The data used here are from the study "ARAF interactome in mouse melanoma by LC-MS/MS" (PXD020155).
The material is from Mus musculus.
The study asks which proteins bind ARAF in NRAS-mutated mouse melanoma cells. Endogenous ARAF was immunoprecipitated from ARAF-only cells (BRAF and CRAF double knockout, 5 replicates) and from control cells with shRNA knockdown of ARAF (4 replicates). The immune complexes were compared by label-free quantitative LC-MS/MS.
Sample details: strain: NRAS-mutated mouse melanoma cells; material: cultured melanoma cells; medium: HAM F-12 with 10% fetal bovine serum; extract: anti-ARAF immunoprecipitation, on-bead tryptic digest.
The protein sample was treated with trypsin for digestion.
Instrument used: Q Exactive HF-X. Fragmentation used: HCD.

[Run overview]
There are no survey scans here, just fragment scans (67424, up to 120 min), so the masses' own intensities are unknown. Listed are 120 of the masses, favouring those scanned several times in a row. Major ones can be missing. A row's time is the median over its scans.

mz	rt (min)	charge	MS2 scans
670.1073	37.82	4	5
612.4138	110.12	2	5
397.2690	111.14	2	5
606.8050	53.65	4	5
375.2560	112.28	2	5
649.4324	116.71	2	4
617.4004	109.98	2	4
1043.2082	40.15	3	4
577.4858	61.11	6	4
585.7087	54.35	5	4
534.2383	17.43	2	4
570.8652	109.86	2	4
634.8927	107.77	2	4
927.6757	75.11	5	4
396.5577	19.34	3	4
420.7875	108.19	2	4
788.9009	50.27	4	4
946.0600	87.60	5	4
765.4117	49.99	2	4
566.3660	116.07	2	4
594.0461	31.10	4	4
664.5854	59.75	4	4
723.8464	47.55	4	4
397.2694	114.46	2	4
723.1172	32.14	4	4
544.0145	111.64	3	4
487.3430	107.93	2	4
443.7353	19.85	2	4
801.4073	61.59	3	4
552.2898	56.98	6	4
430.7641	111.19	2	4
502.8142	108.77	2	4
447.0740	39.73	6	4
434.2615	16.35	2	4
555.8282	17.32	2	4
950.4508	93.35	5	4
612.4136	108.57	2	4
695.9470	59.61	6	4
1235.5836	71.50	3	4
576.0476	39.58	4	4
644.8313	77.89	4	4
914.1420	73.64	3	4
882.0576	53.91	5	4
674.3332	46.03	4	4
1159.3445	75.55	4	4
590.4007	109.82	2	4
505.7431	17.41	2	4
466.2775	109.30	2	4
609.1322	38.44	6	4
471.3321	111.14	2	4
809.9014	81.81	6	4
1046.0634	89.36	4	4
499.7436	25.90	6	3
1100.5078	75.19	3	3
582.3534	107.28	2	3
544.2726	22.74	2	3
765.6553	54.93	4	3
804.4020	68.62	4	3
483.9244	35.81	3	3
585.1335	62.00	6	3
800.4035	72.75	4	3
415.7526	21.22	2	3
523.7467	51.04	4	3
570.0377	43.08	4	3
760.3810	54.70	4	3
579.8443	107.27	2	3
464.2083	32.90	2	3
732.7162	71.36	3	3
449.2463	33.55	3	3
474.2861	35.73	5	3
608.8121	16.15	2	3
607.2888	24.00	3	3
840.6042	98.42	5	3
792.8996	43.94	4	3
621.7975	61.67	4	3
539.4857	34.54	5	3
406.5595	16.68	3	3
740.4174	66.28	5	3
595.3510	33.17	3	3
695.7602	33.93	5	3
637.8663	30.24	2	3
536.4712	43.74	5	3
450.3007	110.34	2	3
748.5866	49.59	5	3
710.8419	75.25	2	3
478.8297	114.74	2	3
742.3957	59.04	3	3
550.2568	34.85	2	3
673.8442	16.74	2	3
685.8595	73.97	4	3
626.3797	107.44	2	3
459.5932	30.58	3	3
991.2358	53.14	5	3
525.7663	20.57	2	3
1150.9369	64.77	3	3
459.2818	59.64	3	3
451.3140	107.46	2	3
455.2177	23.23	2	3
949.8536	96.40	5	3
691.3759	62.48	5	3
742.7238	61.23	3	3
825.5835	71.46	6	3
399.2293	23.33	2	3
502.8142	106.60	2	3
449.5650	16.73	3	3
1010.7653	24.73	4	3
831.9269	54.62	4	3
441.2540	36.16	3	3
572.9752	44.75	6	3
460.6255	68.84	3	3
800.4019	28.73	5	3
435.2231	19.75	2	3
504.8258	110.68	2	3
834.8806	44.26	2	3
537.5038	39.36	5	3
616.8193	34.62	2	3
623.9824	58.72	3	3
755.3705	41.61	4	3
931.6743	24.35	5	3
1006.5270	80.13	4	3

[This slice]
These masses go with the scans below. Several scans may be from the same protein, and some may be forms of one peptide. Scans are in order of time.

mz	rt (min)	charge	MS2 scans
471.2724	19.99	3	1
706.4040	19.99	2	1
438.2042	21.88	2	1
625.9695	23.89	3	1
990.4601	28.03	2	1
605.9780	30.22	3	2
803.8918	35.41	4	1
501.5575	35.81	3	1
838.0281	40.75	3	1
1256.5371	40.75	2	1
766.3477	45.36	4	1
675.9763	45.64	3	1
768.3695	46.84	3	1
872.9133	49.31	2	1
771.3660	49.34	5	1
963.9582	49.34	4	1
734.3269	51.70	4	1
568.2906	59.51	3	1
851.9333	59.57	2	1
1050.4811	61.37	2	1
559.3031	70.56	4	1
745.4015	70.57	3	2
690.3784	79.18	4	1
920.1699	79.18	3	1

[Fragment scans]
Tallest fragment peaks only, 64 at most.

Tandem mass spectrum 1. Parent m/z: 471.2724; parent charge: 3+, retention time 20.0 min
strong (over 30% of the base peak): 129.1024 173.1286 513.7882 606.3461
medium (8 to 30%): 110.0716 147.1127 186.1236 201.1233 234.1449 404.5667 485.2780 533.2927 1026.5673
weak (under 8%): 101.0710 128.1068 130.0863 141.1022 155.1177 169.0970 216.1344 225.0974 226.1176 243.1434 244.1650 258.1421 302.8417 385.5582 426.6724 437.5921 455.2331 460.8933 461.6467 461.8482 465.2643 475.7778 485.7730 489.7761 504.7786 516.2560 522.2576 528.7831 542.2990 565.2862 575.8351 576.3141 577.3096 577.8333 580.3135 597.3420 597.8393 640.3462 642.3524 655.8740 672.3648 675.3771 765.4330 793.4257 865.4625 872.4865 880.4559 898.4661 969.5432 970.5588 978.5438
Ions assigned: a2+ = 173.1286 | y12++ = 606.3461 | y1-H2O+ = 129.1024 | y10++ = 513.7882 | int(GK) = 186.1236 | b2+ = 201.1233 | y10+ = 1026.5673 | y2+ = 234.1449 | y9++ = 485.2780 | y1+ = 147.1127 | y12+++ = 404.5667 | b11++ = 533.2927 | y13+++ = 437.5921 | y12-NH3++ = 597.8393 | y11++ = 577.8333 | y9+ = 969.5432 | y1-NH3+ = 130.0863 | immonium Q = 101.0710 | parent-H2O+++ = 465.2643 | y10-H2O++ = 504.7786 | y2-H2O+ = 216.1344 | y13++ = 655.8740 | b7+ = 597.3420 | b7-NH3+ = 580.3135 | b3+ = 258.1421 | int(GKG) = 243.1434 | int(PQ) = 226.1176 | y11+++ = 385.5582 | y8+ = 872.4865
Putative peptide: TVGKGPGSRPQISK
Assignment confidence: 0.99

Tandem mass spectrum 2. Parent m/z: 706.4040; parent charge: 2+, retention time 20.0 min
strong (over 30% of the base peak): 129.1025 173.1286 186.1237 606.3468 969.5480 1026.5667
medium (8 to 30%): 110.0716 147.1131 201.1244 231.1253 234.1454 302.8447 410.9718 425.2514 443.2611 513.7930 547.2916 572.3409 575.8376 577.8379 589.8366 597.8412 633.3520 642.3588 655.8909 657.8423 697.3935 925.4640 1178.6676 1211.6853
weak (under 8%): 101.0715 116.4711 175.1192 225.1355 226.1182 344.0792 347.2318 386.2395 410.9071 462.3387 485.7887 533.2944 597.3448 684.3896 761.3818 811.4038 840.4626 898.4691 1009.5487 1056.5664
Same neutral mass as scan 1, in a different charge state and at about the same time. Shared peaks include that scan's b11++, y1+, y2+, y9+, y10+, y10++, y11++ and y12++.
Ions assigned: y10+ = 1026.5667 | int(GK) = 186.1237 | y12++ = 606.3468 | y1-H2O+ = 129.1025 | a2+ = 173.1286 | y9+ = 969.5480 | y12+ = 1211.6853 | y11++ = 577.8379 | b5+ = 443.2611 | parent-H2O++ = 697.3935 | b2+ = 201.1244 | b13++ = 633.3520 | y10++ = 513.7930 | y2+ = 234.1454 | b12++ = 589.8366 | y5+ = 572.3409 | y1+ = 147.1131 | y12-NH3++ = 597.8412 | b12+ = 1178.6676 | b5-H2O+ = 425.2514 | b4+ = 386.2395 | y10-NH3+ = 1009.5487 | y3+ = 347.2318 | b11++ = 533.2944 | b9+ = 840.4626 | immonium Q = 101.0715 | int(PQ) = 226.1182
Putative peptide: TVGKGPGSRPQISK
Assignment confidence: 0.99

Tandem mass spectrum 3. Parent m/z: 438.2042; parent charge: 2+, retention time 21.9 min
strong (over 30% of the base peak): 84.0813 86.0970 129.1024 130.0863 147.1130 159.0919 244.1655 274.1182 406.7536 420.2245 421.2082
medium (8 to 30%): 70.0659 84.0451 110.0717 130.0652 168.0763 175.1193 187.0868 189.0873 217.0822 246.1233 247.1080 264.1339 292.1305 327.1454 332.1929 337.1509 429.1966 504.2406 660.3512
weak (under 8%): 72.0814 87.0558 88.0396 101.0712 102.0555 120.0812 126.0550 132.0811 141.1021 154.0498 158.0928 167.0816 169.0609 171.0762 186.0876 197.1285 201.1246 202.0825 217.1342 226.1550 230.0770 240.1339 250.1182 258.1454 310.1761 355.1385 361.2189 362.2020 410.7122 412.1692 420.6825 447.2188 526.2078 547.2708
Ions assigned: y1+ = 147.1130 | y1-H2O+ = 129.1024 | immonium W = 159.0919 | y1-NH3+ = 130.0863 | immonium K-NH3 = 84.0813 | y5+ = 504.2406 | y3+ = 332.1929 | y6-NH3++ = 337.1509 | immonium Q-NH3 = 84.0451 | b2-H2O+ = 168.0763 | b2+ = 186.0876 | a1+ = 101.0712 | b2-NH3+ = 169.0609 | int(GDG) = 230.0770 | b3-NH3+ = 355.1385 | y2-NH3+ = 258.1454 | b5-H2O+ = 526.2078 | y4+ = 447.2188 | immonium D = 88.0396 | a2+ = 158.0928
Putative peptide: QGWGDGQK
Assignment confidence: 0.99

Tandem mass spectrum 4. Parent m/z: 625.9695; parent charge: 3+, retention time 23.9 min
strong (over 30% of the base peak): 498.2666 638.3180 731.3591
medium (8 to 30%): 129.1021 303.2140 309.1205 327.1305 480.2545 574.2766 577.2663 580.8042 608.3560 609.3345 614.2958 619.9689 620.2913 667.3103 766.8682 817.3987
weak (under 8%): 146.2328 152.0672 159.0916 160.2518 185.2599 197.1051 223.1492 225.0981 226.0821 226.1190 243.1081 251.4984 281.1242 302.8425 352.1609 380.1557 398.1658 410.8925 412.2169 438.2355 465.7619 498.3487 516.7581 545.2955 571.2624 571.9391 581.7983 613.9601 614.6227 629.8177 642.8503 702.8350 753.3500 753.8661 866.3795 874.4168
Ions assigned: y12++ = 731.3591 | y11++ = 638.3180 | y10++ = 580.8042 | y13++ = 766.8682 | y14++ = 817.3987 | y1-H2O+ = 129.1021 | parent-H2O+++ = 619.9689 | parent-NH3+++ = 620.2913 | b3-NH3+ = 327.1305 | y2+ = 303.2140 | y8++ = 465.7619 | y15++ = 874.4168 | immonium W = 159.0916 | b2-NH3+ = 226.0821 | b2-H2O+ = 225.0981 | b4-NH3+ = 398.1658 | b2+ = 243.1081
Putative peptide: QNTAWDTETSPRGERK
Assignment confidence: 0.99

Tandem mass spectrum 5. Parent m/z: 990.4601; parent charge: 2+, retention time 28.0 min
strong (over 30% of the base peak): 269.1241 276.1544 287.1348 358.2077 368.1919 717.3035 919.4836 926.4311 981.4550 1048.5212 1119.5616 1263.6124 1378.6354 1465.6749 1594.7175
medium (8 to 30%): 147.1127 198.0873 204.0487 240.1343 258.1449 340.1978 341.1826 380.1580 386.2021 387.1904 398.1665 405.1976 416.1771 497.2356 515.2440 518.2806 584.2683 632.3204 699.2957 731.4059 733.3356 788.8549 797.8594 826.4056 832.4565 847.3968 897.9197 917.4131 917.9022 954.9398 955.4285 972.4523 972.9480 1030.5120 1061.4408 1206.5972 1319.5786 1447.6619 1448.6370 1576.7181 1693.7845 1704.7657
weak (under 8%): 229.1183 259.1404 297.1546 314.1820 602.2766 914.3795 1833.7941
Ions assigned: y12+ = 1263.6124 | y14+ = 1465.6749 | y15+ = 1594.7175 | parent-H2O++ = 981.4550 | b5-H2O+ = 368.1919 | y8+ = 919.4836 | b4-H2O+ = 269.1241 | y13+ = 1378.6354 | b4+ = 287.1348 | b8+ = 717.3035 | y10+ = 1119.5616 | y18++ = 926.4311 | y9+ = 1048.5212 | a5+ = 358.2077 | y2+ = 276.1544 | b6-H2O+ = 497.2356 | y16++ = 847.3968 | b5+ = 386.2021 | b18+ = 1704.7657 | b6+ = 515.2440 | y15++ = 797.8594 | y15-H2O+ = 1576.7181 | y6+ = 731.4059 | y11+ = 1206.5972 | y14-NH3+ = 1448.6370 | y2-H2O+ = 258.1449 | y7+ = 832.4565 | y16+ = 1693.7845 | y14++ = 733.3356 | y19++ = 954.9398 | y1+ = 147.1127 | y14-H2O+ = 1447.6619 | b7-H2O+ = 584.2683 | y4+ = 518.2806 | b19++ = 917.4131 | y17++ = 897.9197 | y3-H2O+ = 387.1904 | y9-H2O+ = 1030.5120 | b12+ = 1061.4408 | y3+ = 405.1976 | b8-H2O+ = 699.2957 | y15-H2O++ = 788.8549 | b19+ = 1833.7941 | b7+ = 602.2766 | b11-H2O+ = 914.3795 | int(VE) = 229.1183 | a4+ = 259.1404
Putative peptide: AGGTVESDGSAESTGRLEEK
Assignment confidence: 0.99

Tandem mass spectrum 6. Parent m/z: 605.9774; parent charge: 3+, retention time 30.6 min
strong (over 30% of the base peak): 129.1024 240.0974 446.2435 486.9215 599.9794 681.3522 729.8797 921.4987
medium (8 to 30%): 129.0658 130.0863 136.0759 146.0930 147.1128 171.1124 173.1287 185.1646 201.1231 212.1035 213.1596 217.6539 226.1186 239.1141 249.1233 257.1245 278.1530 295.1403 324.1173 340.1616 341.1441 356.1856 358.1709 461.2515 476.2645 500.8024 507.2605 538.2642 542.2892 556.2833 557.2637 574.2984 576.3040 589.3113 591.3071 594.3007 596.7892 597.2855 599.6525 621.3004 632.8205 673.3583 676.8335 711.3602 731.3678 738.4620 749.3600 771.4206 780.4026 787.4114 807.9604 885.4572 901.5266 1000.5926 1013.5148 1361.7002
Ions assigned: y13++ = 729.8797 | y1-H2O+ = 129.1024 | y4+ = 446.2435 | y8+ = 921.4987 | b2-NH3+ = 240.0974 | y12++ = 681.3522 | y13+++ = 486.9215 | parent-H2O+++ = 599.9794 | y1+ = 147.1128 | y6+ = 711.3602 | b3-H2O+ = 340.1616 | y1-NH3+ = 130.0863 | b2-H2O+ = 239.1141 | int(PPSQQ) = 538.2642 | b2+ = 257.1245 | b3-NH3+ = 341.1441 | y5+ = 574.2984 | y2+ = 278.1530 | int(QPLH) = 476.2645 | y14++ = 780.4026 | y8++ = 461.2515 | y12+ = 1361.7002 | b7-H2O+ = 749.3600 | int(QP) = 226.1186 | b12-H2O++ = 676.8335 | y6++ = 356.1856 | b6-H2O+ = 621.3004 | y10++ = 589.3113 | b3+ = 358.1709 | y11++ = 632.8205
Putative peptide: QQTPPSQQPLHQPAMK
Assignment confidence: 0.99

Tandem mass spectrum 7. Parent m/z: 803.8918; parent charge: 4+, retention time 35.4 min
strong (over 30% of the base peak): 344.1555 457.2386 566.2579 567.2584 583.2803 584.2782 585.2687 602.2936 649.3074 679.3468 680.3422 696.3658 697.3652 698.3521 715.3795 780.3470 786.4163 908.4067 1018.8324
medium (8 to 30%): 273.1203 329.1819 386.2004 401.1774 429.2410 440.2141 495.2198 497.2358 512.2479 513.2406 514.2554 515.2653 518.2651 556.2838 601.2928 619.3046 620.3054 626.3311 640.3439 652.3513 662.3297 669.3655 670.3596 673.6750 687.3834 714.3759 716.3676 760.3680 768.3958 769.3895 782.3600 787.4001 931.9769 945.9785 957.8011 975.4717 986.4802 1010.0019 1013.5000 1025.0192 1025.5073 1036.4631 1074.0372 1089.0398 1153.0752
Ions assigned: y6+ = 780.3470 | y5+ = 649.3074 | y26+++ = 1018.8324 | b11-H2O++ = 583.2803 | y7+ = 908.4067 | int(QQS) = 344.1555 | y4+ = 518.2651 | y8+ = 1036.4631 | b20++ = 1089.0398 | b19++ = 1025.0192 | b27+++ = 1013.5000 | b17++ = 931.9769 | y25+++ = 986.4802 | b21++ = 1153.0752 | b18++ = 975.4717 | int(SAN) = 273.1203
Putative peptide: SAPSANRQQQDQQGRPLSVQQQMMQQSR
Assignment confidence: 0.90

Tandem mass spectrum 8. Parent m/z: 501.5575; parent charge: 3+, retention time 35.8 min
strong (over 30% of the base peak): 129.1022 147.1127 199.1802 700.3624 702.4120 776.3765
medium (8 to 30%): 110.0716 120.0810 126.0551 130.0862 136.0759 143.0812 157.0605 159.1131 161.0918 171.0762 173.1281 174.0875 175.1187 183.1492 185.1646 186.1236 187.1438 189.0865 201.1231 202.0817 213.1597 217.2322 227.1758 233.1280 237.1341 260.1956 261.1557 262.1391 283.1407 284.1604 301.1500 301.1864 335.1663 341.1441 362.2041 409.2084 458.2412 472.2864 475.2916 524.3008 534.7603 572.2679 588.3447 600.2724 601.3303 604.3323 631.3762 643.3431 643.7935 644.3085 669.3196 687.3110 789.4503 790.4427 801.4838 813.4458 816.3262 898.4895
Ions assigned: y1-H2O+ = 129.1022 | y1+ = 147.1127 | y1-NH3+ = 130.0862 | a2+ = 189.0865 | y3+ = 409.2084 | immonium Y = 136.0759 | y8++ = 534.7603 | immonium F = 120.0810 | y2+ = 262.1391 | y5++ = 335.1663 | y10++ = 643.7935 | b7-H2O+ = 816.3262 | y4+ = 572.2679 | y5+ = 669.3196 | y11++ = 687.3110 | y9++ = 600.2724
Putative peptide: ESSMERNPYFDK
Assignment confidence: 0.99
Probable co-eluting peptide: NSVAGVLTNK/2 at m/z 501.78, with b2+ = 202.0817 | y2+ = 261.1557 | b3+ = 301.1500 | y3+ = 362.2041 | y6+ = 631.3762 | y7+ = 702.4120 | y8+ = 801.4838

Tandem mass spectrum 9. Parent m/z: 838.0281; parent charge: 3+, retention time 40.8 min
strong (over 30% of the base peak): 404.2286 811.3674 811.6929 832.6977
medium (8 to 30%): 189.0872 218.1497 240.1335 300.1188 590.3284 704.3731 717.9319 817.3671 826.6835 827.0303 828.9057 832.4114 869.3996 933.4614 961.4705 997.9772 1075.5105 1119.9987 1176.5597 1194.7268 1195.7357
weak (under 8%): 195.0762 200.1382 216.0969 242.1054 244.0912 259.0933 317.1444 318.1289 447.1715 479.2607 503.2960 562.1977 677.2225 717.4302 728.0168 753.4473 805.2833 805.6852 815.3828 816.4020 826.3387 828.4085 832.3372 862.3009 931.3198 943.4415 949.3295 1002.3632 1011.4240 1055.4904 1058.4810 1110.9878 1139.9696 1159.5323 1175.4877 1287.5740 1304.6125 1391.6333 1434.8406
Ions assigned: y3+ = 404.2286 | y2+ = 218.1497 | y10+ = 1176.5597 | y9+ = 1075.5105 | y8+ = 961.4705 | y15-NH3++ = 817.3671 | y6+ = 704.3731 | b3-H2O+ = 300.1188 | y5+ = 590.3284 | b2+ = 189.0872 | int(GSA) = 216.0969 | y4+ = 503.2960 | b5+ = 562.1977 | b10-H2O+ = 1002.3632 | y10-NH3+ = 1159.5323 | y9-NH3+ = 1058.4810 | b9-H2O+ = 931.3198 | b3+ = 318.1289 | b6+ = 677.2225 | int(TSQ) = 317.1444 | b7+ = 805.2833 | b4+ = 447.1715 | y11+ = 1304.6125 | b9+ = 949.3295 | b8+ = 862.3009 | y2-H2O+ = 200.1382
Putative peptide: STEEDDQGSATSQTNEQNSVWAK
Assignment confidence: 0.99

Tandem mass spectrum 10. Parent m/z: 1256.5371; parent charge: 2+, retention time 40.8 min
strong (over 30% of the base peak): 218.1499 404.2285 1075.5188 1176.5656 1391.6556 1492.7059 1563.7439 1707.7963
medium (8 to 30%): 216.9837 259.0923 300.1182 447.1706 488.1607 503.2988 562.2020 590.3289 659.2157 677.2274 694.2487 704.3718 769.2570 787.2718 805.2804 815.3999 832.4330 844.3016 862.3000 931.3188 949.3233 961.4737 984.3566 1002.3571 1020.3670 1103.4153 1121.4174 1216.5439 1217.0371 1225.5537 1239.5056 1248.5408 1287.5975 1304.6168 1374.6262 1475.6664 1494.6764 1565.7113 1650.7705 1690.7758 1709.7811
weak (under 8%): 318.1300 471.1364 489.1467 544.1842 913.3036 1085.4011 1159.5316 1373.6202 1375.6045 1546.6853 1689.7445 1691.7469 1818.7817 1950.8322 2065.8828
The same neutral mass as scan 9, at another charge and at about the same time. Recurring here: that scan's y3+, y4+, y5+, y6+, y8+, y9+, y10+ and y11+.
Ions assigned: y3+ = 404.2285 | y13+ = 1492.7059 | y12+ = 1391.6556 | y16+ = 1707.7963 | y10+ = 1176.5656 | y14+ = 1563.7439 | y9+ = 1075.5188 | y2+ = 218.1499 | y6+ = 704.3718 | y11+ = 1304.6168 | y15+ = 1650.7705 | y7+ = 832.4330 | y5+ = 590.3289 | y8+ = 961.4737 | y4+ = 503.2988 | b6+ = 677.2274 | b3-H2O+ = 300.1182 | y11-NH3+ = 1287.5975 | b6-H2O+ = 659.2157 | y16-NH3+ = 1690.7758 | b7-H2O+ = 787.2718 | b8+ = 862.3000 | b10-H2O+ = 1002.3571 | b5+ = 562.2020 | b11-H2O+ = 1103.4153 | b7+ = 805.2804 | y12-NH3+ = 1374.6262 | b8-H2O+ = 844.3016 | b10+ = 1020.3670 | b4+ = 447.1706 | b9-H2O+ = 931.3188 | y13-NH3+ = 1475.6664 | int(EE) = 259.0923 | int(EDDQ) = 488.1607 | y7-NH3+ = 815.3999 | b11+ = 1121.4174 | int(EEDD) = 489.1467 | y10-NH3+ = 1159.5316 | b5-H2O+ = 544.1842 | b3+ = 318.1300 | y19+ = 2065.8828
Putative peptide: STEEDDQGSATSQTNEQNSVWAK
Assignment confidence: 0.99

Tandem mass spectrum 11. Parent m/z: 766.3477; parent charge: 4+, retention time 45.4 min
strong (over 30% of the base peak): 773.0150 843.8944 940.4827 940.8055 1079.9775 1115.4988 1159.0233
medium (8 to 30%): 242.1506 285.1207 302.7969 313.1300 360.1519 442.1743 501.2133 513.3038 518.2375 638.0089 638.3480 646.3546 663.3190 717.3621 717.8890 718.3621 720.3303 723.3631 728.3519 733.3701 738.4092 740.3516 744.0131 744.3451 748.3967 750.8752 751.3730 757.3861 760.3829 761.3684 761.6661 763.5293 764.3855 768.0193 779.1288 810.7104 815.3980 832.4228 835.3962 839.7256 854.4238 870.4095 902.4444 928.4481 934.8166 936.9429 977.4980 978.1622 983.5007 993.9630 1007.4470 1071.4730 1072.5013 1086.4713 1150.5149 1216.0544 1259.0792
Ions assigned: y21++ = 1159.0233 | y15++ = 843.8944 | y19++ = 1079.9775 | y21+++ = 773.0150 | y20++ = 1115.4988 | y20+++ iso1 = 744.3451 | b4+ = 360.1519 | y21-NH3++ = 1150.5149 | y17++ = 993.9630 | y16++ = 936.9429 | y6+ = 646.3546 | y23++ = 1259.0792 | y7+ = 832.4228 | y23+++ = 839.7256 | y20+++ = 744.0131 | y19-NH3++ = 1071.4730 | y22+++ = 810.7104 | y14++ = 815.3980 | y19+++ = 720.3303 | y13++ iso1 = 751.3730 | b3-H2O+ = 285.1207 | y15-NH3++ = 835.3962 | y13++ = 750.8752
Putative peptide: SSQGWSISAGDNWGESSRSNHWGEANKK
Assignment confidence: 0.90

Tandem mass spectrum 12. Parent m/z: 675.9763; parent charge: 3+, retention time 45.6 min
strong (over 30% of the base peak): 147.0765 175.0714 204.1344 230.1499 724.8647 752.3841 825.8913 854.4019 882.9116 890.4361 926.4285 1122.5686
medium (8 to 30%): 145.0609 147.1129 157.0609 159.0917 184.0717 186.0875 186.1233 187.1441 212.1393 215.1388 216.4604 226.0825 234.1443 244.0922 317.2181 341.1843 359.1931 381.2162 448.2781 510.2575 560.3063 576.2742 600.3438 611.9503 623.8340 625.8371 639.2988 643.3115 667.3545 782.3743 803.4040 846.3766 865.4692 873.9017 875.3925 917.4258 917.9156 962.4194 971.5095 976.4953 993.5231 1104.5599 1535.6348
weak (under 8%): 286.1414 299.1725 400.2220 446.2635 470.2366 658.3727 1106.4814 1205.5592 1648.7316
Ions assigned: y18++ = 926.4285 | y17++ = 882.9116 | a2+ = 147.0765 | y16++ = 854.4019 | y2+ = 204.1344 | y8+ = 890.4361 | b2+ = 175.0714 | y15++ = 825.8913 | y13++ = 724.8647 | y1+ = 147.1129 | y3+ = 317.2181 | b3-H2O+ = 244.0922 | y14++ = 782.3743 | b2-H2O+ = 157.0609 | y7+ = 803.4040 | y5+ = 560.3063 | immonium W = 159.0917 | y2-H2O+ = 186.1233 | y18-NH3++ = 917.9156 | int(SG) = 145.0609 | y18-H2O++ = 917.4258 | y11++ = 623.8340 | y17-H2O++ = 873.9017 | y4+ = 446.2635
Putative peptide: SSSGGSDSDRSISGWNELGK
Assignment confidence: 0.99
Probable co-eluting peptide: TKEQILEEFSK/2 at m/z 676.36, with b2+ = 230.1499 | y2+ = 234.1443 | b3+ = 359.1931 | y3+ = 381.2162 | y4+ = 510.2575 | y5+ = 639.2988 | y6+ = 752.3841 | y7+ = 865.4692 | b8+ = 971.5095 | y8+ = 993.5231 | y9+ = 1122.5686

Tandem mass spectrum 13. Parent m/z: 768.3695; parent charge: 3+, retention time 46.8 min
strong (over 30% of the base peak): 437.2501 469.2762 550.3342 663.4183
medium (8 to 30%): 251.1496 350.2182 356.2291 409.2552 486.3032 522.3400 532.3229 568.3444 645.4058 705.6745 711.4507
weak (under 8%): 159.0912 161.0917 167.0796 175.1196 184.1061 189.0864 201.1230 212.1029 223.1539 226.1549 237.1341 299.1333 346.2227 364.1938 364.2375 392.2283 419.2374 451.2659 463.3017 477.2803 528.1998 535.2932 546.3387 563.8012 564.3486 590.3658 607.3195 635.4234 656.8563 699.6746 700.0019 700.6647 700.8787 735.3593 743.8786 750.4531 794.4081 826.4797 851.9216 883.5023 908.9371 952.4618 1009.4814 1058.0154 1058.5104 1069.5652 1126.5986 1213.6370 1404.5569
Ions assigned: y4-NH3+ = 469.2762 | y6+ = 711.4507 | y20+++ = 705.6745 | y4+ = 486.3032 | y6++ = 356.2291 | y11+ = 1213.6370 | y18++ = 952.4618 | y8+ = 883.5023 | y15++ = 794.4081 | y11++ = 607.3195 | y19++ = 1009.4814 | y14++ = 743.8786 | y20++ iso1 = 1058.5104 | y10+ = 1126.5986 | immonium W = 159.0912 | y16++ = 851.9216 | int(SPN) = 299.1333 | a2+ = 161.0917 | y1+ = 175.1196 | y17++ = 908.9371 | b2+ = 189.0864 | y9+ = 1069.5652 | y20++ = 1058.0154 | y9++ = 535.2932 | y10++ = 563.8012 | y12++ = 656.8563 | y7+ = 826.4797
Putative peptide: TSPNSNDTSSVSGWGDPKPTLR
Assignment confidence: 0.99

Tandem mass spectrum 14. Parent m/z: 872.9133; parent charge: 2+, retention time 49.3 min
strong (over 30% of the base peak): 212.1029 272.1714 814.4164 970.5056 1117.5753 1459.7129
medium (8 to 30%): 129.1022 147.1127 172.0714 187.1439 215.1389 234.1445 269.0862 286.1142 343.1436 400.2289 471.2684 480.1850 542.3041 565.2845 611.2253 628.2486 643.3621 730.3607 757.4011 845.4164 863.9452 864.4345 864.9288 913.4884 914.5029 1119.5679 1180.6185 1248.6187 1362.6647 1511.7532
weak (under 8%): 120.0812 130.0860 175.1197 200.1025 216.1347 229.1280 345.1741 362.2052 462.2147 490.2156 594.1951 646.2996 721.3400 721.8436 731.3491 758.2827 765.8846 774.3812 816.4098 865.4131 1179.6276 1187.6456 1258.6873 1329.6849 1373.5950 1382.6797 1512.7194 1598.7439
Ions assigned: y10+ = 970.5056 | y8+ = 814.4164 | y11+ = 1117.5753 | y14+ = 1459.7129 | y2+ = 272.1714 | int(NP) = 212.1029 | y14++ = 730.3607 | y12+ = 1248.6187 | int(PNM) = 343.1436 | b3+ = 286.1142 | y9+ = 913.4884 | b2+ = 172.0714 | y7+ = 757.4011 | b5-NH3+ = 480.1850 | y13+ = 1362.6647 | y3+ = 400.2289 | b3-NH3+ = 269.0862 | y5+ = 542.3041 | b6-NH3+ = 611.2253 | y4+ = 471.2684 | y6+ = 643.3621 | b6+ = 628.2486 | int(PNMF) = 490.2156 | y1+ = 175.1197 | int(PNMFGV) = 646.2996 | y14-NH3++ = 721.8436 | immonium F = 120.0812 | b7-NH3+ = 758.2827 | int(AQ) = 200.1025
Putative peptide: NGNPNMFGVGNTAAQPR
Assignment confidence: 0.99

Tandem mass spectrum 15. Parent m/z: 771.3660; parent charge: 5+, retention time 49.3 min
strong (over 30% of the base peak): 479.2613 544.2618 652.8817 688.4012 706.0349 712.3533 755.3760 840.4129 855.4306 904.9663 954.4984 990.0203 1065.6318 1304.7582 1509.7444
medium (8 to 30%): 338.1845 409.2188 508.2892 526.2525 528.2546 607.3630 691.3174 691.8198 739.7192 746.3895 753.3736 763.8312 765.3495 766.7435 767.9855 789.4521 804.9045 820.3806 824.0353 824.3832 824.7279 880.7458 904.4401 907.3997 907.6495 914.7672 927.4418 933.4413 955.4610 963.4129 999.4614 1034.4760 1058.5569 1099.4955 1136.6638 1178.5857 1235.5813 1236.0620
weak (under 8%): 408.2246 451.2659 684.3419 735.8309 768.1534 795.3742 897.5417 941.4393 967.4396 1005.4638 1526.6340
Ions assigned: b5+ = 544.2618 | b7+ = 712.3533 | b8+ = 840.4129 | y15++ = 763.8312 | y27+++ = 933.4413 | b5-H2O+ = 526.2525 | y25+++ = 880.7458 | y16++ = 820.3806 | y23+++ = 824.0353 | y10+ = 963.4129 | y23++ = 1235.5813 | b10++ = 528.2546 | y19++ = 1034.4760 | y18++ = 941.4393 | y15+ = 1526.6340
Putative peptide: RGWGSPAQNTGTGLSSVEWNKLPSNQHSNDSANGNGK
Assignment confidence: 0.90

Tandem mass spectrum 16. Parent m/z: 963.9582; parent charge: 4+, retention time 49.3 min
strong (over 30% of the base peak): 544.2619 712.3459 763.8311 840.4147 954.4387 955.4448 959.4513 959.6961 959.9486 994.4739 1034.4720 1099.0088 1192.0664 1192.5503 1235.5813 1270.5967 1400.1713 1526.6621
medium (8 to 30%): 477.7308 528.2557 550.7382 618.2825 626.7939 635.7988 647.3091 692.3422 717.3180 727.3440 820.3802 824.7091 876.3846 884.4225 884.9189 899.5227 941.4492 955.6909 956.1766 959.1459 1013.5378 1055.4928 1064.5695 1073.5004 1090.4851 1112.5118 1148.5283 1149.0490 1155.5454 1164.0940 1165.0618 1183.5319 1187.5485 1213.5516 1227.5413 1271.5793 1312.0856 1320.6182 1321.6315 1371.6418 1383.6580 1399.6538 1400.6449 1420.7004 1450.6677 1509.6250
The same neutral mass as scan 15, in a different charge state and at about the same time. Shared peaks include scan 15's b8+, b10++, y15+, y15++, y16++, y18++, y19++ and y23++.
Ions assigned: parent-NH3++++ iso1 = 959.9486 | parent-NH3++++ = 959.6961 | b8+ = 840.4147 | b5+ = 544.2619 | y15++ = 763.8311 | y23++ = 1235.5813 | y15+ = 1526.6621 | b13+ = 1270.5967 | y20++ = 1099.0088 | y19++ = 1034.4720 | b7+ = 712.3459 | parent-H2O++++ = 959.4513 | b9+ = 954.4387 | y22++ = 1192.0664 | y7+ = 647.3091 | y16++ = 820.3802 | b10++ = 528.2557 | b13-H2O++ = 626.7939 | b22++ = 1164.0940 | y25++ = 1320.6182 | b11+ = 1112.5118 | y18++ = 941.4492 | y9+ = 876.3846 | y25-NH3++ = 1312.0856 | b13++ = 635.7988 | b14+ = 1383.6580 | b10+ = 1055.4928 | b18-NH3++ = 884.9189 | b14++ = 692.3422 | y15-NH3+ = 1509.6250 | b22-NH3++ = 1155.5454 | y20-NH3++ = 1090.4851 | b12+ = 1213.5516 | y11++ = 550.7382 | y27++ = 1399.6538 | b15-NH3++ = 727.3440 | y22-NH3++ = 1183.5319 | y21++ = 1148.5283 | b9++ = 477.7308 | y17++ = 884.4225
Putative peptide: RGWGSPAQNTGTGLSSVEWNKLPSNQHSNDSANGNGK
Assignment confidence: 0.99

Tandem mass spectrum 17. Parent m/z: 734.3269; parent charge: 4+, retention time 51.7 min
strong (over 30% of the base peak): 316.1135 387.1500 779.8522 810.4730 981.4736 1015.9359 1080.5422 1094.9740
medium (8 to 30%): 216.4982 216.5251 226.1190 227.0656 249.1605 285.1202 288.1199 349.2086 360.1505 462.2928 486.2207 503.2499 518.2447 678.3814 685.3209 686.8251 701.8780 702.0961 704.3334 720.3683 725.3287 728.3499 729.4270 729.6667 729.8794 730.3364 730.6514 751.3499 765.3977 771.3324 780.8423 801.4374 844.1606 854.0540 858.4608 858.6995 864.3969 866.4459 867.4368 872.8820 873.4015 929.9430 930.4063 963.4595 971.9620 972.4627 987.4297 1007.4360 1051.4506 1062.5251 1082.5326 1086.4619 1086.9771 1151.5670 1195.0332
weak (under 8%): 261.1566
Against scan 11, the neutral mass is about 128.08 Da lighter. Shared peaks include scan 11's b4+. Shifted by that mass, divided by the ion's charge: scan 11's y7+ to 704.3334 (y6+ here), y13++ to 686.8251 (y12++ here), y14++ to 751.3499 (y13++ here), y15++ to 779.8522 (y14++ here), y16++ to 872.8820 (y15++ here).
Ions assigned: y20++ = 1094.9740 | y14++ = 779.8522 | y18++ = 1015.9359 | y19++ = 1051.4506 | y20-NH3++ = 1086.4619 | b7-H2O+ = 728.3499 | y15++ = 872.8820 | y22++ = 1195.0332 | b4+ = 360.1505 | y6+ = 704.3334 | y12++ = 686.8251 | y17++ = 987.4297 | y14-NH3++ = 771.3324 | b3-H2O+ = 285.1202 | y18-NH3++ = 1007.4360 | y13++ = 751.3499 | y2+ = 261.1566
Putative peptide: SSQGWSISAGDNWGESSRSNHWGEANK
Assignment confidence: 0.90

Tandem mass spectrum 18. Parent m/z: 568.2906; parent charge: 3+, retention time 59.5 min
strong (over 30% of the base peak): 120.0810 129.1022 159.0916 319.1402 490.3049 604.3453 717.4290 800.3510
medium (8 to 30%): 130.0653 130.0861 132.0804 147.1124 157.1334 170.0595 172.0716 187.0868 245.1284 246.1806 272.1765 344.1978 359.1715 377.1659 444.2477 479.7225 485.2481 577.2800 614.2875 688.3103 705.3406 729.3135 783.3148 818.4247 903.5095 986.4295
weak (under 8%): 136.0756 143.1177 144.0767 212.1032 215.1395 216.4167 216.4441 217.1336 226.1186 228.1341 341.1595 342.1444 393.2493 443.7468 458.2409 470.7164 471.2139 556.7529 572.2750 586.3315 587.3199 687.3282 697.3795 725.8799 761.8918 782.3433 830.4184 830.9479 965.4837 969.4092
Ions assigned: immonium W = 159.0916 | y4+ = 490.3049 | y6+ = 717.4290 | y5+ = 604.3453 | y1-H2O+ = 129.1022 | immonium F = 120.0810 | b8+ = 800.3510 | y7+ = 903.5095 | int(PF) = 245.1284 | b7+ = 729.3135 | y1+ = 147.1124 | b9+ = 986.4295 | int(NPF) = 359.1715 | y2+ = 246.1806 | int(GN) = 172.0716 | int(PFV) = 344.1978 | y1-NH3+ = 130.0861 | b6+ = 614.2875 | b5+ = 485.2481 | int(PF-CO) = 217.1336 | y5-NH3+ = 587.3199 | y7-NH3++ = 443.7468 | int(IN) = 228.1341 | y3+ = 393.2493 | int(NPFV) = 458.2409 | int(NP) = 212.1032 | int(GN-CO) = 144.0767 | b9-NH3+ = 969.4092 | b8-H2O+ = 782.3433
Putative peptide: GGNKQEDAWINPFVK
Assignment confidence: 0.99

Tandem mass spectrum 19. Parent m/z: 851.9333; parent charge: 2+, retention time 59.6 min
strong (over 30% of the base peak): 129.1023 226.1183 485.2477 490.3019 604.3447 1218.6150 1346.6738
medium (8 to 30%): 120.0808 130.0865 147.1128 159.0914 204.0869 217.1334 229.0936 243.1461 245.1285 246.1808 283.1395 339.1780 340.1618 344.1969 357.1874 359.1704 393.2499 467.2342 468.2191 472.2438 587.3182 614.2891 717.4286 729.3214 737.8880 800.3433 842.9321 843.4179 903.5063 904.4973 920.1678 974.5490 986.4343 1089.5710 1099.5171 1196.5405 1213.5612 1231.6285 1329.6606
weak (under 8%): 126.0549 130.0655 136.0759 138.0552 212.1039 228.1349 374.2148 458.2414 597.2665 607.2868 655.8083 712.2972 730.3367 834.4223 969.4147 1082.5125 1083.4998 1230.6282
Same neutral mass as scan 18, in a different charge state and at about the same time. Shared peaks include that scan's b9+, y1+, y2+, y3+, y4+, y5+, y6+ and y7+.
Ions assigned: y4+ = 490.3019 | y1-H2O+ = 129.1023 | y5+ = 604.3447 | b5+ = 485.2477 | y10+ = 1218.6150 | y11+ = 1346.6738 | y9+ = 1089.5710 | y2+ = 246.1808 | y8+ = 974.5490 | parent-NH3++ = 843.4179 | b11+ = 1213.5612 | y6+ = 717.4286 | b4-NH3+ = 340.1618 | int(PF) = 245.1285 | y1+ = 147.1128 | b9+ = 986.4343 | y7+ = 903.5063 | b7+ = 729.3214 | immonium W = 159.0914 | b4+ = 357.1874 | b10+ = 1099.5171 | b5-H2O+ = 467.2342 | y1-NH3+ = 130.0865 | b6+ = 614.2891 | int(PF-CO) = 217.1334 | int(PFV) = 344.1969 | immonium F = 120.0808 | int(NPF) = 359.1704 | b5-NH3+ = 468.2191 | y12++ = 737.8880 | int(NK) = 243.1461 | b11-NH3+ = 1196.5405 | y3+ = 393.2499 | b3+ = 229.0936 | b4-H2O+ = 339.1780 | y5-NH3+ = 587.3182 | parent-H2O++ = 842.9321 | b9-NH3+ = 969.4147 | int(NPFV) = 458.2414 | b11++ = 607.2868 | int(IN) = 228.1349 | b12++ = 655.8083 | b7-NH3+ = 712.2972 | int(NP) = 212.1039 | b6-NH3+ = 597.2665
Putative peptide: GGNKQEDAWINPFVK
Assignment confidence: 0.99

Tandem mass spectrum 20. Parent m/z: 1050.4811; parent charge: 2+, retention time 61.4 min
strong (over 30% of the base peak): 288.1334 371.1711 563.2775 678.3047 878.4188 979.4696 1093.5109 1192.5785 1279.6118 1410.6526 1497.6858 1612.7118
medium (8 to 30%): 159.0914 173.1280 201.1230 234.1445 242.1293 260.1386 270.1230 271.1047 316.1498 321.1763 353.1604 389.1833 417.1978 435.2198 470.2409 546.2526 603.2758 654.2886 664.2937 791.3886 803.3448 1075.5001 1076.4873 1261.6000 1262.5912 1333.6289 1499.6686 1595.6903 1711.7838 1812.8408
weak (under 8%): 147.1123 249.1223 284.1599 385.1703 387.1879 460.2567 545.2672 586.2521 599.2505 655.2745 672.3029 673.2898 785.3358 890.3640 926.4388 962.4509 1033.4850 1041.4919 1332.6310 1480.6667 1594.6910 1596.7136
Ions assigned: y10+ = 1093.5109 | y12+ = 1279.6118 | b3-H2O+ = 371.1711 | y15+ = 1612.7118 | y6+ = 678.3047 | y11+ = 1192.5785 | y14+ = 1497.6858 | y8+ = 878.4188 | y5+ = 563.2775 | y9+ = 979.4696 | y13+ = 1410.6526 | b2+ = 288.1334 | immonium W = 159.0914 | y7+ = 791.3886 | y12-NH3+ = 1262.5912 | y4+ = 435.2198 | y10-NH3+ = 1076.4873 | b4-H2O+ = 470.2409 | y17+ = 1812.8408 | b2-H2O+ = 270.1230 | y12-H2O+ = 1261.6000 | y5-NH3+ = 546.2526 | y16+ = 1711.7838 | y3+ = 321.1763 | b3+ = 389.1833 | int(TVD) = 316.1498 | b5+ = 603.2758 | int(TV-CO) = 173.1280 | a2+ = 260.1386 | y15-NH3+ = 1595.6903 | int(TTVD) = 417.1978 | y10-H2O+ = 1075.5001 | y2+ = 234.1445 | b7-H2O+ = 803.3448 | int(TV) = 201.1230 | b6-H2O+ = 672.3029 | b8-H2O+ = 890.3640 | y15-H2O+ = 1594.6910 | y14-NH3+ = 1480.6667 | y9-NH3+ = 962.4509 | y5-H2O+ = 545.2672 | y1+ = 147.1123
Putative peptide: WTTVDSMSVNTSLDQNSSK
Assignment confidence: 0.99

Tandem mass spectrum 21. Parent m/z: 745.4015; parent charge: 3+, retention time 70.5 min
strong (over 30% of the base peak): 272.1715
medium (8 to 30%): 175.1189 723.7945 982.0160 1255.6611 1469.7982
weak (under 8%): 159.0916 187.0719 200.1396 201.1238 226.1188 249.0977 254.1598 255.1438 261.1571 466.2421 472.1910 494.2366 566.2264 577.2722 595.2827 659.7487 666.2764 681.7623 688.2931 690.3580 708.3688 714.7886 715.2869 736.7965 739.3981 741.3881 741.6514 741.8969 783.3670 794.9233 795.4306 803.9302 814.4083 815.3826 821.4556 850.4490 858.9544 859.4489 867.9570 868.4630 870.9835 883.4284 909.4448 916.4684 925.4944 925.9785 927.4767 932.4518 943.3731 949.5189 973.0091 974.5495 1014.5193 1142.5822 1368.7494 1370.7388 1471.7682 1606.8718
Ions assigned: y2+ = 272.1715 | b17++ = 982.0160 | y1+ = 175.1189 | b15-NH3++ = 859.4489 | b17-H2O++ = 973.0091 | b5+ = 595.2827 | b15++ iso1 = 868.4630 | b15-H2O++ = 858.9544 | b6+ = 708.3688 | b4+ = 494.2366 | a4+ = 466.2421 | b15++ = 867.9570 | y2-NH3+ = 255.1438 | b7+ = 821.4556 | b6-H2O+ = 690.3580 | y15++ = 870.9835 | b5-H2O+ = 577.2722 | b8+ = 949.5189 | a2+ = 201.1238 | y2-H2O+ = 254.1598 | parent-H2O+++ = 739.3981
Putative peptide: IDQHTLLQSIVNRTDLDPR
Assignment confidence: 0.90

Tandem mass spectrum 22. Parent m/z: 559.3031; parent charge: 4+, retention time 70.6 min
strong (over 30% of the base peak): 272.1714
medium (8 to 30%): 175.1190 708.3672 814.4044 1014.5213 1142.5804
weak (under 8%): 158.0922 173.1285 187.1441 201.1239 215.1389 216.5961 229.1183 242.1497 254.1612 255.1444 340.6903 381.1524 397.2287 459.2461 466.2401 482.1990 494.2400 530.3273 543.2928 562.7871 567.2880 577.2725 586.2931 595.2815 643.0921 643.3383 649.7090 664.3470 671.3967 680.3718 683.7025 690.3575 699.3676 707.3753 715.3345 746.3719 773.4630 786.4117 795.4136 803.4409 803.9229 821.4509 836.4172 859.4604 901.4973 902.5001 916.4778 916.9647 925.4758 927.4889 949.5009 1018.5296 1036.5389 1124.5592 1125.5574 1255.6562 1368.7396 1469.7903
Same neutral mass as scan 21, in a different charge state and at about the same time. Shared peaks include that scan's b4+, b5+, b6+, b7+, b8+, y1+ and y2+.
Ions assigned: y2+ = 272.1714 | b6+ = 708.3672 | y1+ = 175.1190 | b5+ = 595.2815 | b6-H2O+ = 690.3575 | int(TL-CO) = 187.1441 | b7+ = 821.4509 | b5-H2O+ = 577.2725 | y2-NH3+ = 255.1444 | y9++ = 543.2928 | int(DQHT) = 482.1990 | a2+ = 201.1239 | y12++ = 707.3753 | int(TL) = 215.1389 | b9-H2O+ = 1018.5296 | y2-H2O+ = 254.1612 | b7-H2O+ = 803.4409 | a6+ = 680.3718 | b9+ = 1036.5389 | b4+ = 494.2400 | b2+ = 229.1183 | int(LQ) = 242.1497 | b8+ = 949.5009 | a5+ = 567.2880 | int(DQH) = 381.1524 | y1-NH3+ = 158.0922 | a4+ = 466.2401
Putative peptide: IDQHTLLQSIVNRTDLDPR
Assignment confidence: 0.99

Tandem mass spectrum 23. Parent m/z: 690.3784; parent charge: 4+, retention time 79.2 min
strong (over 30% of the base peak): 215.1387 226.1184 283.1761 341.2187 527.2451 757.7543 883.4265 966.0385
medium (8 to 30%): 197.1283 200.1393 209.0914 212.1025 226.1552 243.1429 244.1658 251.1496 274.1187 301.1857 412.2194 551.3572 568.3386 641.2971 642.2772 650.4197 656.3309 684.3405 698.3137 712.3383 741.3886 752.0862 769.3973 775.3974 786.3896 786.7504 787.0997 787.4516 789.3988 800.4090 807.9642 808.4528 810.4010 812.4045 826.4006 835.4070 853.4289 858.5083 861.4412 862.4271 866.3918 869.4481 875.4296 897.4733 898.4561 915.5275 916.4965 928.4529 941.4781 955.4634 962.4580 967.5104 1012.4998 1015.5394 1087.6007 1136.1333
Ions assigned: y3+ = 341.2187 | y21+++ = 757.7543 | y17++ = 966.0385 | b2+ = 215.1387 | y5+ = 551.3572 | y2+ = 244.1658 | y20++ = 1087.6007 | y21++ = 1136.1333 | y16++ = 915.5275 | y15++ = 858.5083 | y2-H2O+ = 226.1552 | b2-H2O+ = 197.1283 | y14++ = 807.9642 | y22+++ = 786.7504 | b8-H2O+ = 810.4010 | y6+ = 650.4197
Putative peptide: LTWSPGSVTNTSLAHELWKVPLPPK
Assignment confidence: 0.99

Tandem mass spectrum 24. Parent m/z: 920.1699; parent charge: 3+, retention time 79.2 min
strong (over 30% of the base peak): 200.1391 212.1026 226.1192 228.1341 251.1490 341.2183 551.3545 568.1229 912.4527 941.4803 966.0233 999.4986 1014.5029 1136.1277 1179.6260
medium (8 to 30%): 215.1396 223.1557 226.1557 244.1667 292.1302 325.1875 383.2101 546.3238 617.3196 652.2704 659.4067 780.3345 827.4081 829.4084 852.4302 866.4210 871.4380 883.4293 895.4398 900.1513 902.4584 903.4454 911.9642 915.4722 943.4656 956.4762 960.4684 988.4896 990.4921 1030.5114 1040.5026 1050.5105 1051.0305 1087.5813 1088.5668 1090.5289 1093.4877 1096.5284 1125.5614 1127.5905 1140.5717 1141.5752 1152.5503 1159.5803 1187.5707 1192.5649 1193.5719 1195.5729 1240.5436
The same neutral mass as scan 23, in a different charge state and at about the same time. The peaks in common include that scan's b2+, y2+, y3+, y5+, y17++, y20++ and y21++.
Ions assigned: y3+ = 341.2183 | y21++ = 1136.1277 | y22++ = 1179.6260 | y5+ = 551.3545 | y17++ = 966.0233 | y20++ = 1087.5813 | y2+ = 244.1667 | b3-H2O+ = 383.2101 | b2+ = 215.1396 | y2-H2O+ = 226.1557
Putative peptide: LTWSPGSVTNTSLAHELWKVPLPPK
Assignment confidence: 0.90

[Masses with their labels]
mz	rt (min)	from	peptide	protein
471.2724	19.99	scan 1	TVGKGPGSRPQISK	Tnrc6a
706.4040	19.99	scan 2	TVGKGPGSRPQISK	Tnrc6a
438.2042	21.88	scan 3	QGWGDGQK	Tnrc6a
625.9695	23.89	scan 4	QNTAWDTETSPRGERK	Tnrc6a
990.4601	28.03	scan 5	AGGTVESDGSAESTGRLEEK	Tnrc6a
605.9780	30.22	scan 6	QQTPPSQQPLHQPAMK	Tnrc6a
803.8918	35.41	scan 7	SAPSANRQQQDQQGRPLSVQQQMMQQSR	Tnrc6a
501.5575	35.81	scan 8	ESSMERNPYFDK	Tnrc6a
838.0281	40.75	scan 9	STEEDDQGSATSQTNEQNSVWAK	Tnrc6a
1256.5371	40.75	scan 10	STEEDDQGSATSQTNEQNSVWAK	Tnrc6a
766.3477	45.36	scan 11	SSQGWSISAGDNWGESSRSNHWGEANKK	Tnrc6a
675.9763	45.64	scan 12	SSSGGSDSDRSISGWNELGK	Tnrc6a
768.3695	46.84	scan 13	TSPNSNDTSSVSGWGDPKPTLR	Tnrc6a
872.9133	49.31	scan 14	NGNPNMFGVGNTAAQPR	Tnrc6a
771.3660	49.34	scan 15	RGWGSPAQNTGTGLSSVEWNKLPSNQHSNDSANGNGK	Tnrc6a
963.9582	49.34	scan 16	RGWGSPAQNTGTGLSSVEWNKLPSNQHSNDSANGNGK	Tnrc6a
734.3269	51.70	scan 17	SSQGWSISAGDNWGESSRSNHWGEANK	Tnrc6a
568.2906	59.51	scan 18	GGNKQEDAWINPFVK	Tnrc6a
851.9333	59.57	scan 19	GGNKQEDAWINPFVK	Tnrc6a
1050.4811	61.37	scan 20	WTTVDSMSVNTSLDQNSSK	Tnrc6a
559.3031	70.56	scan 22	IDQHTLLQSIVNRTDLDPR	Tnrc6a
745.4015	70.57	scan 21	IDQHTLLQSIVNRTDLDPR	Tnrc6a
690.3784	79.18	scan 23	LTWSPGSVTNTSLAHELWKVPLPPK	Tnrc6a
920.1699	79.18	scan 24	LTWSPGSVTNTSLAHELWKVPLPPK	Tnrc6a

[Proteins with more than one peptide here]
- Scans 1, 2, 3, 4, 5, 6, 7, 8, 9, 10, 11, 12, 13, 14, 15, 16, 17, 18, 19, 20, 21, 22, 23 and 24: 18 peptides of Trinucleotide repeat-containing gene 6A protein (Tnrc6a, Q3UHK8). These scans cover residues 584-620, 628-670, 683-701, 715-730, 755-776, 822-877, 1177-1191, 1239-1281, 1367-1394, 1404-1419, 1473-1491 and 1636-1660 of its 1896 residues.